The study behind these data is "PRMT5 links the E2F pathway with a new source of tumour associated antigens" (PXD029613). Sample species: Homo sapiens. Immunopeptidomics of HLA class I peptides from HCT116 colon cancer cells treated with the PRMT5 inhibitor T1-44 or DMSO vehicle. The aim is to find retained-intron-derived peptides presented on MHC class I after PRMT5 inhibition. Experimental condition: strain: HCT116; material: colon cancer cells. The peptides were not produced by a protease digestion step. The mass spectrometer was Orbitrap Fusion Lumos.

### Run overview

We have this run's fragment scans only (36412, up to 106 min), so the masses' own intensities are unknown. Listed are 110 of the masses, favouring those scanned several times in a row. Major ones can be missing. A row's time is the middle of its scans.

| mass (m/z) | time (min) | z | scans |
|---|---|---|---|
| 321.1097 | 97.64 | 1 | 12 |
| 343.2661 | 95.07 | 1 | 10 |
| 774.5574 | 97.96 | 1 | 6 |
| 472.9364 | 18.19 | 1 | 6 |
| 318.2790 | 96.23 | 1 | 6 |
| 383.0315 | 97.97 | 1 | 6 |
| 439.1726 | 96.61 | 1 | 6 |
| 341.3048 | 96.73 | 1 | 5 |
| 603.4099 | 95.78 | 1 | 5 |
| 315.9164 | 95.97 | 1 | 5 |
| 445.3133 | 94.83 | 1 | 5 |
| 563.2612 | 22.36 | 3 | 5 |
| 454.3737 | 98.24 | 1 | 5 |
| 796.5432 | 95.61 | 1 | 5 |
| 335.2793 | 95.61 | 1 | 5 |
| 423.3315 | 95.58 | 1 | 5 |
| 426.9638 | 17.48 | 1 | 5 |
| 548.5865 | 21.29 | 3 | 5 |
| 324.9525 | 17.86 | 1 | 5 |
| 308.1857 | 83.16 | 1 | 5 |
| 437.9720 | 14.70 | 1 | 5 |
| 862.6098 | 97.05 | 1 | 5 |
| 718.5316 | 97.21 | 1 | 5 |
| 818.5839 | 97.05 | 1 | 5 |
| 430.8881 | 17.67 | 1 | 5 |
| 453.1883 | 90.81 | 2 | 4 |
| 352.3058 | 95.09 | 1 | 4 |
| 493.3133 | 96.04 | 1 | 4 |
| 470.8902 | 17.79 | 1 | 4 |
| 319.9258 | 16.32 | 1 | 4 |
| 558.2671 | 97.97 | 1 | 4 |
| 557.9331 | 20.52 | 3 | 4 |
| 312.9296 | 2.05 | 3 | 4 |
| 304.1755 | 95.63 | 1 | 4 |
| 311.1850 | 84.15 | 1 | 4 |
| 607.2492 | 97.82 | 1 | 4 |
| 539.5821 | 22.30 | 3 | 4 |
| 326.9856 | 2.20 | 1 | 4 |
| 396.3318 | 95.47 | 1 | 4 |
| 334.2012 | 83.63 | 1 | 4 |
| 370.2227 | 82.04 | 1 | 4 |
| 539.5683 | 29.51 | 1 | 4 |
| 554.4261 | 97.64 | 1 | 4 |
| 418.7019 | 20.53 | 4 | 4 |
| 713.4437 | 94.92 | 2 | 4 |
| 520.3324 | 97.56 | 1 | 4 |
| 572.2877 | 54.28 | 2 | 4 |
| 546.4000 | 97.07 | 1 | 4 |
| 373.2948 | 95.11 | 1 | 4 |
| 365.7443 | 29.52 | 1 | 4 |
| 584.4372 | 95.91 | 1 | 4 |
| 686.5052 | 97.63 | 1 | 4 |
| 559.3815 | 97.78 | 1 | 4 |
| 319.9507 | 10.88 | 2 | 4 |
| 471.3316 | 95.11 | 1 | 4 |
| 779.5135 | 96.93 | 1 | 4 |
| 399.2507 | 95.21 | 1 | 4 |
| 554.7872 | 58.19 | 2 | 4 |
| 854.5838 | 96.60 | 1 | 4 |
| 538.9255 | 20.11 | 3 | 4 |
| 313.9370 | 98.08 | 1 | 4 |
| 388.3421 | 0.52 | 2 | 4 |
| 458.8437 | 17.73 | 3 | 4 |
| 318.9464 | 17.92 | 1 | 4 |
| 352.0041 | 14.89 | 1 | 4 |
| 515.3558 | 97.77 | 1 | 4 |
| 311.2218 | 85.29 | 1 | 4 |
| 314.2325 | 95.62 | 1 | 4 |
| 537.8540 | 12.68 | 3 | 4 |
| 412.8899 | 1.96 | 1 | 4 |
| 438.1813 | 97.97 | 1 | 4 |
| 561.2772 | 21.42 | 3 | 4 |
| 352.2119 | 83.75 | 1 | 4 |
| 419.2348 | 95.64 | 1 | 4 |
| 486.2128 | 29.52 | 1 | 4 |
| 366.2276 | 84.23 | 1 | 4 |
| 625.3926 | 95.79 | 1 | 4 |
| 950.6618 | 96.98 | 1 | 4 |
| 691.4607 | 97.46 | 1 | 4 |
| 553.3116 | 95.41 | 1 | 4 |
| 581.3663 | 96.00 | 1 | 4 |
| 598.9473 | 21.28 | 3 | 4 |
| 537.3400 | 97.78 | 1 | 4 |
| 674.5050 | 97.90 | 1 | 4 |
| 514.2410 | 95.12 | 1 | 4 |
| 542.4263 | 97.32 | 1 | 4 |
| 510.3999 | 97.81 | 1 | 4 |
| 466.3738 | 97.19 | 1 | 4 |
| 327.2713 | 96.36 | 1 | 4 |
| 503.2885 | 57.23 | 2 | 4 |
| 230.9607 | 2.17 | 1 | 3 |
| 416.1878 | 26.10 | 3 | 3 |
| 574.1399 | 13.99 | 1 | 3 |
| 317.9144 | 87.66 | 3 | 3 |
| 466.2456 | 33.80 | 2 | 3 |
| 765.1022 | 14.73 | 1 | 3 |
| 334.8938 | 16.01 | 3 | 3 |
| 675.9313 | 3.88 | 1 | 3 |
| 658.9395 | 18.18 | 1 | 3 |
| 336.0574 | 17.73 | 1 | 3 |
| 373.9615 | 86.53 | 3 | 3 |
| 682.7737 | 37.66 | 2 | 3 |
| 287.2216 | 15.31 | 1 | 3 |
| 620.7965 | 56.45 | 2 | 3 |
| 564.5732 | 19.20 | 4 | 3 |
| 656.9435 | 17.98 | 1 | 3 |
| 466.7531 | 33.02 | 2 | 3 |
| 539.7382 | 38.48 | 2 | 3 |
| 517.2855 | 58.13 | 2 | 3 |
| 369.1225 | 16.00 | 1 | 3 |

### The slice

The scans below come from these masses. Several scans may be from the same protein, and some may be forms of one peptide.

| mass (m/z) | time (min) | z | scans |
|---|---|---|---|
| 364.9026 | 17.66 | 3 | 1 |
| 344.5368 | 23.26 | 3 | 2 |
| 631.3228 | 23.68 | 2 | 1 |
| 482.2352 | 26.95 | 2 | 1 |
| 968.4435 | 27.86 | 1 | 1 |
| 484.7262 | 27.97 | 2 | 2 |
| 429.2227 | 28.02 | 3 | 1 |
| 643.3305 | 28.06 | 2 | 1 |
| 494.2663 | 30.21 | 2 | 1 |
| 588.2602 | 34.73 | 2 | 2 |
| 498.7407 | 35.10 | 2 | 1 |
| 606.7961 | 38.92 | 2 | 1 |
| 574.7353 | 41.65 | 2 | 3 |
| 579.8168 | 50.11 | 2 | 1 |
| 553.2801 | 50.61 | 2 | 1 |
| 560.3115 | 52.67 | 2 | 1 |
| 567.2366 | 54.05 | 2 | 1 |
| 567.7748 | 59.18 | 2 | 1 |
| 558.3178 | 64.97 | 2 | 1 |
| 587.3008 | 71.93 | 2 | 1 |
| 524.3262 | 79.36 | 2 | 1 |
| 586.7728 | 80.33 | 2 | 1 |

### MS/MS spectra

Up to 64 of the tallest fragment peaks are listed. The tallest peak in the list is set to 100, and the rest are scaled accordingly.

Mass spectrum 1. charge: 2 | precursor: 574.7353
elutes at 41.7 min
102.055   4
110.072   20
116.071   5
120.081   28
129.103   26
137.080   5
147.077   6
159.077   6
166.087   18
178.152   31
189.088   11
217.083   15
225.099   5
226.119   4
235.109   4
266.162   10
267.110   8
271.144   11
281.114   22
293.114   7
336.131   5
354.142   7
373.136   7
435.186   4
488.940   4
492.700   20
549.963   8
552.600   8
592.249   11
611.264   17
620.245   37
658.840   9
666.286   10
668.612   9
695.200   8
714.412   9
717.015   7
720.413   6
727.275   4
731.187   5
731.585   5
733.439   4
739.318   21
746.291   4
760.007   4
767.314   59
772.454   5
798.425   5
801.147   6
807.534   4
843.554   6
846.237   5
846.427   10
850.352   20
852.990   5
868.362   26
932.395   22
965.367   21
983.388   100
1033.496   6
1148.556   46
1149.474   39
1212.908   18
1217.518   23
Annotated peaks: 166.087 (y1+ +F) | 281.114 (y2+ +D) | 666.286 (y5+ +HFT) | 932.395 (y7+ +HE) | 217.083 (b2+ +SE) | 354.142 (b3+ +H) | 620.245 (b5+ +EH) | 767.314 (b6+ +F) | 868.362 (b7+ +T) | 983.388 (b8+ +D) | 336.131 (b3-H2O+) | 850.352 (b7-H2O+) | 189.088 (a2+) | 592.249 (a5+) | 739.318 (a6+) | 267.110 (internal-EH) | 102.055 (imm(E)) | 110.072 (imm(H)) | 120.081 (imm(F))
Peptide matches:
#1 SEHEHFTDF, 0.99
From: Putative lipid scramblase CLPTM1 (CLPTM1, O96005)

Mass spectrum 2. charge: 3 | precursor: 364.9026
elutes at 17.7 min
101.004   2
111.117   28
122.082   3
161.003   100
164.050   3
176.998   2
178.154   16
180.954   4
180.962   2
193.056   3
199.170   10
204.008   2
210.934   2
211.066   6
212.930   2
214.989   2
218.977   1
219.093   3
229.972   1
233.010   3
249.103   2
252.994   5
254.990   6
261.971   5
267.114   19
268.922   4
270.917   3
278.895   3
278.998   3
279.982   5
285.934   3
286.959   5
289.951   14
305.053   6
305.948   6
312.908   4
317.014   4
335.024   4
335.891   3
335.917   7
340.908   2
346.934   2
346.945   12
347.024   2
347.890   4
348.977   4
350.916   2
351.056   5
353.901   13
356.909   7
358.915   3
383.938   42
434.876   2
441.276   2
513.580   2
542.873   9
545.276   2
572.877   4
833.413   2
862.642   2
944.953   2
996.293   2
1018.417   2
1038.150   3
Annotated peaks: no ion series assigned
Peptide matches: none found

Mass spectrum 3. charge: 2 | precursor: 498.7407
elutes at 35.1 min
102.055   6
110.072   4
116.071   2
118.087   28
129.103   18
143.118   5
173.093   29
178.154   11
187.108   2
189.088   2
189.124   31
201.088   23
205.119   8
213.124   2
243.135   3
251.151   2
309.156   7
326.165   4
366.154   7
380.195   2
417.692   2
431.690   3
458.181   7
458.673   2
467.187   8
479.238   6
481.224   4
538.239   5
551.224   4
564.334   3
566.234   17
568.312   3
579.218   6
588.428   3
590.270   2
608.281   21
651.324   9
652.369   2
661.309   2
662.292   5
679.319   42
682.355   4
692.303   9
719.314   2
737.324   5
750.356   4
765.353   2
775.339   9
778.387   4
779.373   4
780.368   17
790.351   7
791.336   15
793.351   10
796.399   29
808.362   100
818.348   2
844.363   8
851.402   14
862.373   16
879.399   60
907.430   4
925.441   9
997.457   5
Annotated peaks: 118.087 (y1+ +V) | 189.124 (y2+ +A) | 568.312 (y5+ +HLE) | 682.355 (y6+ +N) | 796.399 (y7+ +N) | 925.441 (y8+ +E) | 201.088 (b2+ +AE) | 566.234 (b5+ +NNH) | 679.319 (b6+ +L) | 808.362 (b7+ +E) | 879.399 (b8+ +A) | 778.387 (y7-H2O+) | 779.373 (y7-NH3+) | 907.430 (y8-H2O+) | 661.309 (b6-H2O+) | 662.292 (b6-NH3+) | 790.351 (b7-H2O+) | 791.336 (b7-NH3+) | 862.373 (b8-NH3+) | 431.690 (b8-NH3++) | 173.093 (a2+) | 538.239 (a5+) | 651.324 (a6+) | 780.368 (a7+) | 851.402 (a8+) | 243.135 (internal-LE) | 251.151 (internal-HL) | 366.154 (internal-NNH) | 380.195 (internal-HLE) | 479.238 (internal-NNHL) | 102.055 (imm(E)) | 110.072 (imm(H))
Peptide matches:
#1 AENNHLEAV, 0.99
From: Histone-lysine N-methyltransferase EHMT1 (EHMT1, Q9H9B1)

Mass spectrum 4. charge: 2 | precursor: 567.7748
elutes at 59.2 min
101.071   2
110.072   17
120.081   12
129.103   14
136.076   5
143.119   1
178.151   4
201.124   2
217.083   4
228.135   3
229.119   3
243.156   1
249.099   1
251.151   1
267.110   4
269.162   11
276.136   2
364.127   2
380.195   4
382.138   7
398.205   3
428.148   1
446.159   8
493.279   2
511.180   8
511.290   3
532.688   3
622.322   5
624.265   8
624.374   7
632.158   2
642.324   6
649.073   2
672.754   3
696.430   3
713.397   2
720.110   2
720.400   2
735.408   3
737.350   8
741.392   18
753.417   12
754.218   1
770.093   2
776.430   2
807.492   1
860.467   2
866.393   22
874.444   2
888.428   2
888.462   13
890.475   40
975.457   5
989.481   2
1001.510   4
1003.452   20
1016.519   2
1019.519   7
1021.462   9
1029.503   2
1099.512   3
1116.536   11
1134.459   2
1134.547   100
Annotated peaks: 269.162 (y2+ +HL) | 398.205 (y3+ +E) | 511.290 (y4+ +L) | 624.374 (y5+ +L) | 753.417 (y6+ +E) | 890.475 (y7+ +H) | 1019.519 (y8+ +E) | 382.138 (b3+ +DEH) | 511.180 (b4+ +E) | 624.265 (b5+ +L) | 737.350 (b6+ +L) | 866.393 (b7+ +E) | 1003.452 (b8+ +H) | 251.151 (y2-H2O+) | 380.195 (y3-H2O+) | 493.279 (y4-H2O+) | 735.408 (y6-H2O+) | 1001.510 (y8-H2O+) | 364.127 (b3-H2O+) | 217.083 (a2+) | 975.457 (a8+) | 1134.547 (prec+) | 249.099 (internal-EH-H2O) | 267.110 (internal-EH) | 110.072 (imm(H))
Peptide matches:
#1 DEHELLEHL, 0.99
From: Leucine-rich repeat-containing protein 42 (LRRC42, Q9Y546)

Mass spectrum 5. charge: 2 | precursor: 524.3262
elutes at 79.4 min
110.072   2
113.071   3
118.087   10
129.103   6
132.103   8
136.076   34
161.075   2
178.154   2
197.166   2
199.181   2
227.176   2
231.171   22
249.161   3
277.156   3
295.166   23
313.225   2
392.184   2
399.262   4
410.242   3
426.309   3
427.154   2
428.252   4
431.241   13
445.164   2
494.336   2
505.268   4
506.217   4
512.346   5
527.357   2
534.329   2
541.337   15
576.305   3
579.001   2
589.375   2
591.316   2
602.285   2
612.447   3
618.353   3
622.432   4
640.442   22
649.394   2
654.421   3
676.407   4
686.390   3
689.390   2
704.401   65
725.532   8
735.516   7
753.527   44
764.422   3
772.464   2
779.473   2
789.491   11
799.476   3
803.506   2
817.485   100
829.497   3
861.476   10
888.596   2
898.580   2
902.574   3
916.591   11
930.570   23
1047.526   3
Annotated peaks: 118.087 (y1+ +V) | 231.171 (y2+ +L) | 313.225 (b3+ +KAI) | 428.252 (b4+ +D) | 541.337 (b5+ +I) | 704.401 (b6+ +Y) | 817.485 (b7+ +I) | 930.570 (b8+ +L) | 410.242 (b4-H2O+) | 686.390 (b6-H2O+) | 799.476 (b7-H2O+) | 676.407 (a6+) | 789.491 (a7+) | 902.574 (a8+) | 199.181 (internal-IL-CO) | 227.176 (internal-IL) | 249.161 (internal-IY-CO) | 277.156 (internal-IY) | 392.184 (internal-DIY) | 505.268 (internal-IDIY) | 136.076 (imm(Y))
Peptide matches:
#1 KAIDIYILV, 0.99
From: Gamma-aminobutyric acid receptor subunit theta (GABRQ, Q9UN88)

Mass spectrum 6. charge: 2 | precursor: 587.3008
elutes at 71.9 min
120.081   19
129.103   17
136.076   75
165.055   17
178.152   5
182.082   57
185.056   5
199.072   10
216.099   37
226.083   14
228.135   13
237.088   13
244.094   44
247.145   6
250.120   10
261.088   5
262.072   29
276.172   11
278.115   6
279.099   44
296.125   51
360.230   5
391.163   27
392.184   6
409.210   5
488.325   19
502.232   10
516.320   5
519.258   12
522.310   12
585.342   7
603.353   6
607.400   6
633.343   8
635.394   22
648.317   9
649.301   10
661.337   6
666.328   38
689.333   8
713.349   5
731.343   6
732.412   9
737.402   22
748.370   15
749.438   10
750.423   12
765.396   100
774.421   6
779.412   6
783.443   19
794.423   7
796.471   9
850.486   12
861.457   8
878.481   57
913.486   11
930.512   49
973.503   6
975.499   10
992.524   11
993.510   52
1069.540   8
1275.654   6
Annotated peaks: 182.082 (y1+ +Y) | 296.125 (y2+ +N) | 409.210 (y3+ +I) | 228.135 (b2+ +NL) | 519.258 (b4+ +YQ) | 666.328 (b5+ +F) | 765.396 (b6+ +V) | 878.481 (b7+ +I) | 992.524 (b8+ +N) | 278.115 (y2-H2O+) | 279.099 (y2-NH3+) | 392.184 (y3-NH3+) | 502.232 (b4-NH3+) | 648.317 (b5-H2O+) | 649.301 (b5-NH3+) | 748.370 (b6-NH3+) | 861.457 (b7-NH3+) | 975.499 (b8-NH3+) | 737.402 (a6+) | 850.486 (a7+) | 247.145 (internal-FV) | 360.230 (internal-FVI) | 120.081 (imm(F)) | 136.076 (imm(Y))
Peptide matches:
#1 NLYQFVINY, 0.40
#2 NLYQVFINY, 0.35
#3 another sequence or form, 0.25
The peaks leave doubt about the order of one residue pair.

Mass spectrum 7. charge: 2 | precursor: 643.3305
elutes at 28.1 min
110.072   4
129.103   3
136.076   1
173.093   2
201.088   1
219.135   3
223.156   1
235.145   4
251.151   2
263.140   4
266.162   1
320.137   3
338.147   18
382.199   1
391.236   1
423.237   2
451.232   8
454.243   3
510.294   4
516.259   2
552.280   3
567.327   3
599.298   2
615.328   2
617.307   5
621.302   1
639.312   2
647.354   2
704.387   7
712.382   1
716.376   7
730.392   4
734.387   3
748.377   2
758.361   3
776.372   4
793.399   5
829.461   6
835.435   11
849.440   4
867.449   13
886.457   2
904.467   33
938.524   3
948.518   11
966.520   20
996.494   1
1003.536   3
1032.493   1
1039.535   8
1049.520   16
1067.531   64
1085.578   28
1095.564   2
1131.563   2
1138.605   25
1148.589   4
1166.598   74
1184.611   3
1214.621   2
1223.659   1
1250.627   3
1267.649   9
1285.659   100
Annotated peaks: 219.135 (y2+ +VT) | 382.199 (y3+ +Y) | 510.294 (y4+ +K) | 647.354 (y5+ +H) | 734.387 (y6+ +S) | 835.435 (y7+ +T) | 948.518 (y8+ +L) | 1085.578 (y9+ +H) | 1214.621 (y10+ +E) | 201.088 (b2+ +AE) | 338.147 (b3+ +H) | 451.232 (b4+ +L) | 552.280 (b5+ +T) | 639.312 (b6+ +S) | 776.372 (b7+ +H) | 904.467 (b8+ +K) | 1067.531 (b9+ +Y) | 1166.598 (b10+ +V) | 716.376 (y6-H2O+) | 599.298 (y10-NH3++) | 320.137 (b3-H2O+) | 621.302 (b6-H2O+) | 758.361 (b7-H2O+) | 886.457 (b8-H2O+) | 1049.520 (b9-H2O+) | 1148.589 (b10-H2O+) | 173.093 (a2+) | 423.237 (a4+) | 748.377 (a7+) | 1039.535 (a9+) | 1138.605 (a10+) | 1285.659 (prec+) | 223.156 (internal-HL-CO) | 235.145 (internal-YV-CO) | 251.151 (internal-HL) | 263.140 (internal-YV) | 266.162 (internal-HK) | 391.236 (internal-KYV) | 454.243 (internal-TSHK) | 516.259 (internal-SHKY) | 110.072 (imm(H)) | 136.076 (imm(Y))
Peptide matches:
#1 AEHLTSHKYVT, 0.99
From: Muscleblind-like protein 1 (MBNL1, Q9NR56)

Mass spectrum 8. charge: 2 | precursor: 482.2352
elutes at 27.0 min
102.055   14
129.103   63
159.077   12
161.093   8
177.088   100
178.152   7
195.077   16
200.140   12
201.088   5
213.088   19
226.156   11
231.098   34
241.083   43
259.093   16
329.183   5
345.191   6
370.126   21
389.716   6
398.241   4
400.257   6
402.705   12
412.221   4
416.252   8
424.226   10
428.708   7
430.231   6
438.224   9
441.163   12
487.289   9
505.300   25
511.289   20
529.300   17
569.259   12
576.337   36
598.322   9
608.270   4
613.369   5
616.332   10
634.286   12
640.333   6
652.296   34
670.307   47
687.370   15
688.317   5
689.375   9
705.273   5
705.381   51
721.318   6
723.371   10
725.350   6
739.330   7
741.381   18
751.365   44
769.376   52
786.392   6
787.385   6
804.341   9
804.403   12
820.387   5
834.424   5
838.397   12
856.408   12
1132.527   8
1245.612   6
Annotated peaks: 177.088 (y2+ +SA) | 505.300 (y5+ +KTV) | 576.337 (y6+ +A) | 705.381 (y7+ +E) | 834.424 (y8+ +E) | 259.093 (b2+ +EE) | 688.317 (b6+) | 787.385 (b7+ +V) | 159.077 (y2-H2O+) | 487.289 (y5-H2O+) | 687.370 (y7-H2O+) | 241.083 (b2-H2O+) | 370.126 (b3-H2O+) | 441.163 (b4-H2O+) | 569.259 (b5-H2O+) | 670.307 (b6-H2O+) | 769.376 (b7-H2O+) | 856.408 (b8-H2O+) | 428.708 (b8-H2O++) | 102.055 (a1+) | 231.098 (a2+) | 200.140 (internal-AK) | 201.088 (internal-EA) | 329.183 (internal-EAK) | 400.257 (internal-AKTV) | 416.252 (internal-KTVS) | 430.231 (internal-EAKT)
Peptide matches:
#1 EEEAKTVSA, 0.99
From: NudC domain-containing protein 3 (NUDCD3, Q8IVD9)

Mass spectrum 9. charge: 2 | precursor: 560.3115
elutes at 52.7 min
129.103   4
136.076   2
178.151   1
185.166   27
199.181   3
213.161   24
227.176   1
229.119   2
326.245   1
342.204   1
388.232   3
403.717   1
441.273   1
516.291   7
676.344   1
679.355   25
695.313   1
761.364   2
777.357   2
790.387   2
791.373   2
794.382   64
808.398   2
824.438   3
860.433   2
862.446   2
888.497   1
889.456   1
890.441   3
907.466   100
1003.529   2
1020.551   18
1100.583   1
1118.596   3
Annotated peaks: 388.232 (y3+ +RNV) | 516.291 (y4+ +Q) | 679.355 (y5+ +Y) | 794.382 (y6+ +D) | 907.466 (y7+ +I) | 1020.551 (y8+ +L) | 213.161 (b2+ +VL) | 326.245 (b3+ +I) | 441.273 (b4+ +D) | 888.497 (b7+ +YQR) | 777.357 (y6-NH3+) | 889.456 (y7-H2O+) | 890.441 (y7-NH3+) | 1003.529 (y8-NH3+) | 185.166 (a2+) | 199.181 (internal-LI-CO) | 227.176 (internal-LI) | 229.119 (internal-ID) | 342.204 (internal-LID) | 136.076 (imm(Y))
Peptide matches:
#1 VLIDYQRNV, 0.99
From: Exportin-1 (XPO1, O14980)

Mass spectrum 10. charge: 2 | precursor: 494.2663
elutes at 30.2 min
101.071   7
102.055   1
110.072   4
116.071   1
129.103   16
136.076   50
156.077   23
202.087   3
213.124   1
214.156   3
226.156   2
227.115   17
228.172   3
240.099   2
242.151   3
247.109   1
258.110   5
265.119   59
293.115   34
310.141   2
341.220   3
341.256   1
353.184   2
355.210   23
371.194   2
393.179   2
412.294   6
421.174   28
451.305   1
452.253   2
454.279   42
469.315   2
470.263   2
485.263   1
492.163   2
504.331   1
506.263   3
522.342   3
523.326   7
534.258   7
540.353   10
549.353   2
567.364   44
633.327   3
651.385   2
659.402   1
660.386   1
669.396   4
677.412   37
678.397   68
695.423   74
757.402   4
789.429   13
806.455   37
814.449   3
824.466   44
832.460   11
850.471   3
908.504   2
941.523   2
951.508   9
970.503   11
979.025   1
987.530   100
Annotated peaks: 156.077 (y1+ +H) | 227.115 (y2+ +A) | 355.210 (y3+ +K) | 454.279 (y4+ +V) | 567.364 (y5+ +I) | 695.423 (y6+ +Q) | 824.466 (y7+ +E) | 293.115 (b2+ +YE) | 421.174 (b3+ +Q) | 534.258 (b4+ +I) | 633.327 (b5+ +V) | 832.460 (b7+ +KA) | 678.397 (y6-NH3+) | 806.455 (y7-H2O+) | 814.449 (b7-H2O+) | 265.119 (a2+) | 393.179 (a3+) | 506.263 (a4+) | 485.263 (prec-H2O++) | 987.530 (prec+) | 214.156 (internal-QI-CO) | 228.172 (internal-VK) | 240.099 (internal-EQ-H2O) | 242.151 (internal-QI) | 258.110 (internal-EQ) | 341.220 (internal-QIV) | 341.256 (internal-IVK) | 353.184 (internal-EQI-H2O) | 371.194 (internal-EQI) | 412.294 (internal-IVKA) | 469.315 (internal-QIVK) | 470.263 (internal-EQIV) | 101.071 (imm(Q)) | 102.055 (imm(E)) | 110.072 (imm(H)) | 136.076 (imm(Y))
Peptide matches:
#1 YEQIVKAH, 0.99
From: Max-like protein X (MLX, Q9UH92)

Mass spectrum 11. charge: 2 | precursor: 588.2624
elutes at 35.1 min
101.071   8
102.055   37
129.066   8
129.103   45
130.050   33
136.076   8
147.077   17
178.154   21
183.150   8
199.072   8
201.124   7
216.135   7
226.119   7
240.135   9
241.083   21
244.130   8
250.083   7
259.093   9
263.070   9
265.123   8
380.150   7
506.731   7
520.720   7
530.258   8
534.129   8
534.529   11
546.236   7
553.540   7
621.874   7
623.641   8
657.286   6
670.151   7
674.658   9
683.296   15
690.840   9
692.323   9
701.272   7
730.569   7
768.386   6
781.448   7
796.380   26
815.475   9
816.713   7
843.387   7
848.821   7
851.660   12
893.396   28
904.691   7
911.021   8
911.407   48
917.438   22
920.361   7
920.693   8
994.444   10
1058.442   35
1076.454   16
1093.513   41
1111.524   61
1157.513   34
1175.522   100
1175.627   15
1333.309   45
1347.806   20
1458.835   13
Annotated peaks: 265.123 (y2+ +M[Oxidation]V) | 380.150 (y3+ +D) | 917.438 (y7+) | 259.093 (b2+ +EE) | 546.236 (b4+ +MR) | 683.296 (b5+ +H) | 796.380 (b6+ +I) | 911.407 (b7+ +D) | 1058.442 (b8+ +M[Oxidation]) | 201.124 (y2-CH4SO+) | 768.386 (y6-H2O+) | 241.083 (b2-H2O+) | 893.396 (b7-H2O+) | 994.444 (b8-CH4SO+) | 520.720 (b8-H2O++) | 102.055 (a1+) | 1175.522 (prec+)
Peptide matches:
#1 EEMRHIDM[Oxidation]V, 0.99
From: Hexokinase-2 (HK2, P52789)

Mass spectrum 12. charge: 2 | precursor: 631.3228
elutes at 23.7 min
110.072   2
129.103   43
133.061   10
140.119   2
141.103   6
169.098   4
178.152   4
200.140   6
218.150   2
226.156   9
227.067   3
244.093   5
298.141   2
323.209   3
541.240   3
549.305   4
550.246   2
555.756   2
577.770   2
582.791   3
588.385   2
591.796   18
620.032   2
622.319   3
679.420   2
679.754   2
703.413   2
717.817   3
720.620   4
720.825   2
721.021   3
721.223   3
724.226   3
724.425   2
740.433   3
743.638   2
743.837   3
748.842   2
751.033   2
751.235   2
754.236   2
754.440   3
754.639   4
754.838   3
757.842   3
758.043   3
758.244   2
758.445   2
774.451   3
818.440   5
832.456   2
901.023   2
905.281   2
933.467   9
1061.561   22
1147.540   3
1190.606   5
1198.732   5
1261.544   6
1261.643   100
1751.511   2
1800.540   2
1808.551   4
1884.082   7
Annotated peaks: 588.385 (y5+) | 703.413 (y6+ +D) | 818.440 (y7+ +D) | 933.467 (y8+ +D) | 1061.561 (y9+ +K) | 1190.606 (y10+ +E) | 622.319 (prec-H2O++) | 1261.643 (prec+)
Peptide matches:
#1 AEKDDDLKRTA, 0.90
From: Golgin subfamily A member 4 (GOLGA4, Q13439)

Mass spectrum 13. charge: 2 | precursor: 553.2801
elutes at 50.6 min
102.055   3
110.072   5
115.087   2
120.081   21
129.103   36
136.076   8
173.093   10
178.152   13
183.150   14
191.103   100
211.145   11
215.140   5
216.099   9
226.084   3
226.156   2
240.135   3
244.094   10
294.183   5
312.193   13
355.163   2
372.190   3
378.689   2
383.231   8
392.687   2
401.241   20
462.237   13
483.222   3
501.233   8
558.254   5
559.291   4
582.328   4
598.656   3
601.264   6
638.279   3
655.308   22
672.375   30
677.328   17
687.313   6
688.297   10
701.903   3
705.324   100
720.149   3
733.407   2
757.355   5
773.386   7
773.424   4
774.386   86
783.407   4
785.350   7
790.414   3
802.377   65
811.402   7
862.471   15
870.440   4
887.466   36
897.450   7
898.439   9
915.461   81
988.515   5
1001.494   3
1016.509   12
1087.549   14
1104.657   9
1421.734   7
Annotated peaks: 191.103 (y2+ +TA) | 401.241 (y4+ +PI) | 862.471 (y8+) | 244.094 (b2+ +NE) | 372.190 (b3+ +K) | 501.233 (b4+ +E) | 558.254 (b5+ +G) | 705.324 (b6+ +F) | 802.377 (b7+ +P) | 915.461 (b8+ +I) | 1016.509 (b9+ +T) | 173.093 (y2-H2O+) | 383.231 (y4-H2O+) | 226.084 (b2-H2O+) | 355.163 (b3-NH3+) | 483.222 (b4-H2O+) | 687.313 (b6-H2O+) | 688.297 (b6-NH3+) | 785.350 (b7-NH3+) | 392.687 (b7-H2O++) | 897.450 (b8-H2O+) | 898.439 (b8-NH3+) | 216.099 (a2+) | 677.328 (a6+) | 774.386 (a7+) | 887.466 (a8+) | 988.515 (a9+) | 183.150 (internal-PI-CO) | 211.145 (internal-PI) | 215.140 (internal-IT) | 294.183 (internal-PIT-H2O) | 312.193 (internal-PIT) | 462.237 (internal-KEGF) | 102.055 (imm(E)) | 120.081 (imm(F))
Peptide matches:
#1 NEKEGFPITA, 0.99
From: Cyclin-dependent kinase 9 (CDK9, P50750) (or a close relative)

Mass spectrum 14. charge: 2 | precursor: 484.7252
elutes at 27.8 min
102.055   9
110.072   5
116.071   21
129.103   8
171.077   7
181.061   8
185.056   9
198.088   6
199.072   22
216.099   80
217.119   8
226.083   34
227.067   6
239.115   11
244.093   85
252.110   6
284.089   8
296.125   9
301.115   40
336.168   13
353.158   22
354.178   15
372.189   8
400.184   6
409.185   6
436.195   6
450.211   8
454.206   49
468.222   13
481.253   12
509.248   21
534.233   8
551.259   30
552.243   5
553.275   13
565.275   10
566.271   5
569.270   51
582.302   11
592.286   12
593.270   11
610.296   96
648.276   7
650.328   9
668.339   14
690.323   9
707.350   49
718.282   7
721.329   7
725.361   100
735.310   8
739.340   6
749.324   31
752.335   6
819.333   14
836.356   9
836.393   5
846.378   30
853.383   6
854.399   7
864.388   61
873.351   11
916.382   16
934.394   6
Annotated peaks: 116.071 (y1+ +P) | 217.119 (y2+ +T) | 354.178 (y3+ +H) | 468.222 (y4+ +N) | 569.270 (y5+ +T) | 668.339 (y6+ +V) | 725.361 (y7+ +G) | 854.399 (y8+ +E) | 244.093 (b2+ +NE) | 301.115 (b3+ +G) | 400.184 (b4+ +V) | 752.335 (b7+ +TNH) | 853.383 (b8+ +T) | 336.168 (y3-H2O+) | 450.211 (y4-H2O+) | 551.259 (y5-H2O+) | 552.243 (y5-NH3+) | 650.328 (y6-H2O+) | 707.350 (y7-H2O+) | 836.393 (y8-H2O+) | 226.083 (b2-H2O+) | 227.067 (b2-NH3+) | 284.089 (b3-NH3+) | 735.310 (b7-NH3+) | 836.356 (b8-NH3+) | 216.099 (a2+) | 372.189 (a4+) | 239.115 (internal-HT) | 252.110 (internal-NH) | 353.158 (internal-TNH) | 454.206 (internal-TNHT) | 102.055 (imm(E)) | 110.072 (imm(H))
Peptide matches:
#1 NEGVTNHTP, 0.99
From: Nuclear protein MDM1 (MDM1, Q8TC05)

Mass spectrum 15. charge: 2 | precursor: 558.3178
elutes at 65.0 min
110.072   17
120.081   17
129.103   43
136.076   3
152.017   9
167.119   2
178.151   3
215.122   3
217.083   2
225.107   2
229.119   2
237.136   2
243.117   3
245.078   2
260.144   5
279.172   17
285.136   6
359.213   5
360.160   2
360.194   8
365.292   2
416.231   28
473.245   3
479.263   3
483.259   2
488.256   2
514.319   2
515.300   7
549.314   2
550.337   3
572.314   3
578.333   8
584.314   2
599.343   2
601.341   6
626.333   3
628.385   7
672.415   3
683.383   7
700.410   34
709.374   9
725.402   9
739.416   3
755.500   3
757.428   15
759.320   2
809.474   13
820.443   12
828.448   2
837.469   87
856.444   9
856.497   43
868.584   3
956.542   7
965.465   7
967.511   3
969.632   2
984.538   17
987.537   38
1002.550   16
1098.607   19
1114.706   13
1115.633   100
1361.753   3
Annotated peaks: 279.172 (y2+ +FL) | 416.231 (y3+ +H) | 515.300 (y4+ +V) | 628.385 (y5+ +L) | 757.428 (y6+ +E) | 856.497 (y7+ +V) | 987.537 (y8+ +M) | 260.144 (b2+ +KM) | 359.213 (b3+ +V) | 488.256 (b4+ +E) | 601.341 (b5+ +L) | 700.410 (b6+ +V) | 837.469 (b7+ +H) | 984.538 (b8+ +F) | 739.416 (y6-H2O+) | 243.117 (b2-NH3+) | 584.314 (b5-NH3+) | 683.383 (b6-NH3+) | 820.443 (b7-NH3+) | 967.511 (b8-NH3+) | 672.415 (a6+) | 809.474 (a7+) | 956.542 (a8+) | 549.314 (prec-H2O++) | 1115.633 (prec+) | 229.119 (internal-VE) | 237.136 (internal-VH) | 285.136 (internal-HF) | 360.160 (internal-MVE) | 473.245 (internal-MVEL) | 479.263 (internal-ELVH) | 110.072 (imm(H)) | 120.081 (imm(F))
Peptide matches:
#1 KMVELVHFL, 0.99
From: Melanoma-associated antigen 2 (MAGEA2, P43356)

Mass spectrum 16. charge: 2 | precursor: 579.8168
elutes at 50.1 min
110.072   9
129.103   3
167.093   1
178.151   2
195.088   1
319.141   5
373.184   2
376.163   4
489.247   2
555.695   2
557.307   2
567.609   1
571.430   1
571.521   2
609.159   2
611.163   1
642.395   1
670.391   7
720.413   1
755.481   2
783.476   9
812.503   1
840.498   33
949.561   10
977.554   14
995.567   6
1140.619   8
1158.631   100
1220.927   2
Annotated peaks: 319.141 (y2+ +HY) | 376.163 (y3+ +G) | 489.247 (y4+ +L) | 373.184 (b3+ +RTD) | 557.307 (b5+ +AI) | 670.391 (b6+ +L) | 783.476 (b7+ +L) | 840.498 (b8+ +G) | 977.554 (b9+ +H) | 642.395 (a6+) | 755.481 (a7+) | 812.503 (a8+) | 949.561 (a9+) | 1158.631 (prec+) | 110.072 (imm(H))
Peptide matches:
#1 RTDAILLGHY, 0.99
From: F-box only protein 9 (FBXO9, Q9UK97)

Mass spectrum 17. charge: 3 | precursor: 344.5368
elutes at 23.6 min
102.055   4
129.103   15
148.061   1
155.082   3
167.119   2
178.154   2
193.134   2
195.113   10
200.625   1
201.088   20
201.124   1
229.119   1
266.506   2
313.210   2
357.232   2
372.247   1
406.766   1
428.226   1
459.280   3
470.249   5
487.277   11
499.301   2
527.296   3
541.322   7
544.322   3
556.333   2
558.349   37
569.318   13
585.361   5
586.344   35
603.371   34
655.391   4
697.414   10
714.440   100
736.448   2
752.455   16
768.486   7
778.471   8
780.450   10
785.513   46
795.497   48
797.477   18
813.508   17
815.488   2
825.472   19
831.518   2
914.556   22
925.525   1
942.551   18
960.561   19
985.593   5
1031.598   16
Annotated peaks: 313.210 (b2+ +RR) | 200.625 (b3++ +S) | 487.277 (b4+ +S) | 586.344 (b5+ +V) | 714.440 (b6+ +K) | 813.508 (b7+ +V) | 942.551 (b8+ +E) | 201.088 (y2-H2O+) | 470.249 (b4-NH3+) | 569.318 (b5-NH3+) | 697.414 (b6-NH3+) | 795.497 (b7-H2O+) | 925.525 (b8-NH3+) | 372.247 (a3+) | 459.280 (a4+) | 558.349 (a5+) | 785.513 (a7+) | 914.556 (a8+) | 1031.598 (prec+) | 201.124 (internal-VE-CO) | 229.119 (internal-VE) | 102.055 (imm(E))
Peptide matches:
#1 RRSSVKVEA, 0.99
From: NGFI-A-binding protein 2 (NAB2, Q15742)

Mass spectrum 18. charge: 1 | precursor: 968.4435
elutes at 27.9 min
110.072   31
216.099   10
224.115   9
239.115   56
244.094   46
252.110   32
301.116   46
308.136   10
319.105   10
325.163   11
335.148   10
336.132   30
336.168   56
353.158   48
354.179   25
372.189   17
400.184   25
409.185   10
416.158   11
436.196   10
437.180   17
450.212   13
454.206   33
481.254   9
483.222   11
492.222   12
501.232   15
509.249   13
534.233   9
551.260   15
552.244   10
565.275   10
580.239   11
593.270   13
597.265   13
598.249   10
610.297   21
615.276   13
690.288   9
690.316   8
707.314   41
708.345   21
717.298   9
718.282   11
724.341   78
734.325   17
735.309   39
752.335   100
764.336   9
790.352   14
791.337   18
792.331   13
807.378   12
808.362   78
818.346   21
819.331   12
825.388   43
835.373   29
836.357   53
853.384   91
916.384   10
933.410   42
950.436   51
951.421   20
Same neutral mass as scan 14, at another charge and at about the same time. Shared peaks include that scan's b2+, b3+, b4+, b7+, b8+ and y3+.
Annotated peaks: 354.179 (y3+ +HTP) | 244.094 (b2+ +NE) | 301.116 (b3+ +G) | 400.184 (b4+ +V) | 501.232 (b5+ +T) | 615.276 (b6+ +N) | 752.335 (b7+ +H) | 853.384 (b8+ +T) | 336.168 (y3-H2O+) | 450.212 (y4-H2O+) | 551.260 (y5-H2O+) | 552.244 (y5-NH3+) | 483.222 (b5-H2O+) | 597.265 (b6-H2O+) | 598.249 (b6-NH3+) | 734.325 (b7-H2O+) | 735.309 (b7-NH3+) | 835.373 (b8-H2O+) | 836.357 (b8-NH3+) | 216.099 (a2+) | 372.189 (a4+) | 724.341 (a7+) | 825.388 (a8+) | 950.436 (prec-H2O+) | 951.421 (prec-NH3+) | 224.115 (internal-NH-CO) | 239.115 (internal-HT) | 252.110 (internal-NH) | 335.148 (internal-TNH-H2O) | 353.158 (internal-TNH) | 454.206 (internal-TNHT) | 110.072 (imm(H))
Peptide matches:
#1 NEGVTNHTP, 0.99
From: Nuclear protein MDM1 (MDM1, Q8TC05)

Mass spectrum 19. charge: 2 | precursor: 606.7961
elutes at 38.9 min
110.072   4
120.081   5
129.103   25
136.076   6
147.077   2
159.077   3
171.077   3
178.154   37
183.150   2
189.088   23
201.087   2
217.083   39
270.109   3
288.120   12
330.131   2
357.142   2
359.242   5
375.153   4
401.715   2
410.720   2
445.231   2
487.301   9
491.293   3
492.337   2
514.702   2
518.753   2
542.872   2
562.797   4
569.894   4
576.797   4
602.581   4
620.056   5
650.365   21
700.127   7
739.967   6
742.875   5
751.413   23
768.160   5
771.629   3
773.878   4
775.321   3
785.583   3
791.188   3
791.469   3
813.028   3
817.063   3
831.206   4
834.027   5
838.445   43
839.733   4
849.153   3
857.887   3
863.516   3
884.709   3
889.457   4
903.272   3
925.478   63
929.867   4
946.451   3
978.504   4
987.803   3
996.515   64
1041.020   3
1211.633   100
Annotated peaks: 359.242 (y3+ +RIA) | 487.301 (y4+ +Q) | 650.365 (y5+ +Y) | 751.413 (y6+ +T) | 838.445 (y7+ +S) | 925.478 (y8+ +S) | 996.515 (y9+ +A) | 217.083 (b2+ +SE) | 288.120 (b3+ +A) | 375.153 (b4+ +S) | 410.720 (y7-H2O++) | 978.504 (y9-H2O+) | 270.109 (b3-H2O+) | 357.142 (b4-H2O+) | 189.088 (a2+) | 159.077 (internal-AS) | 201.087 (internal-EA) | 136.076 (imm(Y))
Peptide matches:
#1 SEASSTYQRIA, 0.99
From: Transcriptional repressor NF-X1 (NFX1, Q12986)

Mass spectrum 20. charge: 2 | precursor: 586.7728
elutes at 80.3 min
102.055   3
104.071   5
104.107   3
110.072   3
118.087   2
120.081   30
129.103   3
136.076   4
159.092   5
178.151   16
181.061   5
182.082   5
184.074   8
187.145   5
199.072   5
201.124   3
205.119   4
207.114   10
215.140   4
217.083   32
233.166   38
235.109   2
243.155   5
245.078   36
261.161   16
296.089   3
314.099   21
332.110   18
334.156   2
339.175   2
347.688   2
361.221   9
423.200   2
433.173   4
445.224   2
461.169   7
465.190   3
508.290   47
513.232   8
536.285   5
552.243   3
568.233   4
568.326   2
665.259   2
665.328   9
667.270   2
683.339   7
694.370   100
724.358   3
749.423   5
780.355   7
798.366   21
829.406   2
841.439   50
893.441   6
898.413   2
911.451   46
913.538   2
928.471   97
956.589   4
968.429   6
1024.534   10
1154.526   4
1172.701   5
Annotated peaks: 118.087 (y1+ +V) | 205.119 (y2+ +S) | 361.221 (y3+ +R) | 508.290 (y4+ +F) | 694.370 (y5+ +W) | 347.688 (y5++) | 841.439 (y6+ +F) | 928.471 (y7+ +S) | 245.078 (b2+ +DE) | 332.110 (b3+ +S) | 665.259 (b5+ +FW) | 968.429 (b7+ +FR) | 339.175 (y5-NH3++) | 911.451 (y7-NH3+) | 314.099 (b3-H2O+) | 461.169 (b4-H2O+) | 217.083 (a2+) | 207.114 (internal-SF-CO) | 235.109 (internal-SF) | 334.156 (internal-FW) | 102.055 (imm(E)) | 120.081 (imm(F)) | 159.092 (imm(W))
Peptide matches:
#1 DESFWFRSV, 0.99
From: OCIA domain-containing protein 1 (OCIAD1, Q9NX40)

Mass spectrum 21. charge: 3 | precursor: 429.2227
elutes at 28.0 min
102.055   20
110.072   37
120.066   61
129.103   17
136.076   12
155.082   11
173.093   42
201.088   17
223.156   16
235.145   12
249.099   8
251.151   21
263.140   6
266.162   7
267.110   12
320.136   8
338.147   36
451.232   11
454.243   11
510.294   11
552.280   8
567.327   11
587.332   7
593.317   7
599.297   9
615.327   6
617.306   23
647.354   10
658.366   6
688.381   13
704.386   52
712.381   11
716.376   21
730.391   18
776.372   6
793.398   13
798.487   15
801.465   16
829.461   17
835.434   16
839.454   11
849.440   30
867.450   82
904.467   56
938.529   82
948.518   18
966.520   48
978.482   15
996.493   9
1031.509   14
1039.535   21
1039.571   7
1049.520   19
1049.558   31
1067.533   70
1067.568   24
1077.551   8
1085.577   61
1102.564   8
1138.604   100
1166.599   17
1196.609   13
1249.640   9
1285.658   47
The same neutral mass as scan 7, at another charge and at about the same time. Recurring here: scan 7's b8+, b9+, b10+, y4+, y5+, y7+, y8+ and y9+.
Annotated peaks: 120.066 (y1+ +T) | 510.294 (y4+ +KYV) | 647.354 (y5+ +H) | 835.434 (y7+ +TS) | 948.518 (y8+ +L) | 1085.577 (y9+ +H) | 201.088 (b2+ +AE) | 338.147 (b3+ +H) | 451.232 (b4+ +L) | 552.280 (b5+ +T) | 776.372 (b7+ +SH) | 904.467 (b8+ +K) | 1067.533 (b9+ +Y) | 1166.599 (b10+ +V) | 102.055 (y1-H2O+) | 716.376 (y6-H2O+) | 1067.568 (y9-H2O+) | 1196.609 (y10-H2O+) | 599.297 (y10-NH3++) | 320.136 (b3-H2O+) | 1049.520 (b9-H2O+) | 173.093 (a2+) | 1039.535 (a9+) | 1138.604 (a10+) | 1285.658 (prec+) | 223.156 (internal-HL-CO) | 235.145 (internal-YV-CO) | 249.099 (internal-EH-H2O) | 251.151 (internal-HL) | 263.140 (internal-YV) | 266.162 (internal-HK) | 267.110 (internal-EH) | 454.243 (internal-TSHK) | 110.072 (imm(H)) | 136.076 (imm(Y))
Peptide matches:
#1 AEHLTSHKYVT, 0.99
From: Muscleblind-like protein 1 (MBNL1, Q9NR56)

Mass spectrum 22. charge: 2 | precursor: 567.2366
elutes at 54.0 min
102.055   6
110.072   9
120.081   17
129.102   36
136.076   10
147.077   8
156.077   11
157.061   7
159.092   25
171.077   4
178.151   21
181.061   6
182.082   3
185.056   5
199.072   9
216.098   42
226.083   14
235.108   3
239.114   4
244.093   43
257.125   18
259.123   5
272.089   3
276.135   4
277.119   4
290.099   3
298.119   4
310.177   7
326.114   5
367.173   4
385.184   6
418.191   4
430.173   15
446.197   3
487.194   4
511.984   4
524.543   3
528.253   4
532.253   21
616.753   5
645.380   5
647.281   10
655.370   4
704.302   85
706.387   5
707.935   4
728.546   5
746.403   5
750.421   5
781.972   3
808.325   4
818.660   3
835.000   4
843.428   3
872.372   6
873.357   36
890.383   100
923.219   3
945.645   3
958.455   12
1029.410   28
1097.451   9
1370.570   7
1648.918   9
Annotated peaks: 156.077 (y1+ +H) | 257.125 (y2+ +T) | 385.184 (y3+ +Q) | 532.253 (y4+ +F) | 647.281 (y5+ +D) | 704.302 (y6+ +G) | 890.383 (y7+ +W) | 244.093 (b2+ +NE) | 430.173 (b3+ +W) | 487.194 (b4+ +G) | 239.114 (y2-H2O+) | 367.173 (y3-H2O+) | 872.372 (y7-H2O+) | 873.357 (y7-NH3+) | 226.083 (b2-H2O+) | 216.098 (a2+) | 276.135 (internal-FQ) | 102.055 (imm(E)) | 110.072 (imm(H)) | 120.081 (imm(F)) | 159.092 (imm(W))
Peptide matches:
#1 NEWGDFQTH, 0.99
From: Trafficking protein particle complex subunit 9 (TRAPPC9, Q96Q05)

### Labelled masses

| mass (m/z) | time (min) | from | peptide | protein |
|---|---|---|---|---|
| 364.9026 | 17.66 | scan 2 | unknown | - |
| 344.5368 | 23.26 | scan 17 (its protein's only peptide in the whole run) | RRSSVKVEA | NAB2 (rests on one peptide) |
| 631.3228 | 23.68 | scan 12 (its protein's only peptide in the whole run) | AEKDDDLKRTA | GOLGA4 (rests on one peptide) |
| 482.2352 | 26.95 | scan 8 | EEEAKTVSA | NUDCD3 |
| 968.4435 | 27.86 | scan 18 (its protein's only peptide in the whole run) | NEGVTNHTP | MDM1 (rests on one peptide) |
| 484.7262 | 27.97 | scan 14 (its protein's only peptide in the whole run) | NEGVTNHTP | MDM1 (rests on one peptide) |
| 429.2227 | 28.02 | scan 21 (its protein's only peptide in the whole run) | AEHLTSHKYVT | MBNL1 (rests on one peptide) |
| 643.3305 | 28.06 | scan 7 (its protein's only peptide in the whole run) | AEHLTSHKYVT | MBNL1 (rests on one peptide) |
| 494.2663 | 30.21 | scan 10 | YEQIVKAH | MLX |
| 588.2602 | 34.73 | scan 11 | EEMRHIDM[Oxidation]V | HK2 |
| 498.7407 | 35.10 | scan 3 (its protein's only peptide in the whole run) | AENNHLEAV | EHMT1 (rests on one peptide) |
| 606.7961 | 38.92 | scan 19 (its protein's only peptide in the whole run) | SEASSTYQRIA | NFX1 (rests on one peptide) |
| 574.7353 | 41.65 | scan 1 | SEHEHFTDF | CLPTM1 |
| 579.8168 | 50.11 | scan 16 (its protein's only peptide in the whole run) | RTDAILLGHY | FBXO9 (rests on one peptide) |
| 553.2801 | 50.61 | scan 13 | NEKEGFPITA | CDK9 (or a close relative) |
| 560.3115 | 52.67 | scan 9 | VLIDYQRNV | XPO1 |
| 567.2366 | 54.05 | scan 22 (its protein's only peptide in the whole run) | NEWGDFQTH | TRAPPC9 (rests on one peptide) |
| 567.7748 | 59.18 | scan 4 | DEHELLEHL | LRRC42 |
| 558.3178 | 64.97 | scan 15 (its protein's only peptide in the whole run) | KMVELVHFL | MAGEA2 (rests on one peptide) |
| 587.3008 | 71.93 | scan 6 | NLYQFVINY (only a guess) | - |
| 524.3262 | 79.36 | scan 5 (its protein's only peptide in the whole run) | KAIDIYILV | GABRQ (rests on one peptide) |
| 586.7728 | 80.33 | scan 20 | DESFWFRSV | OCIAD1 |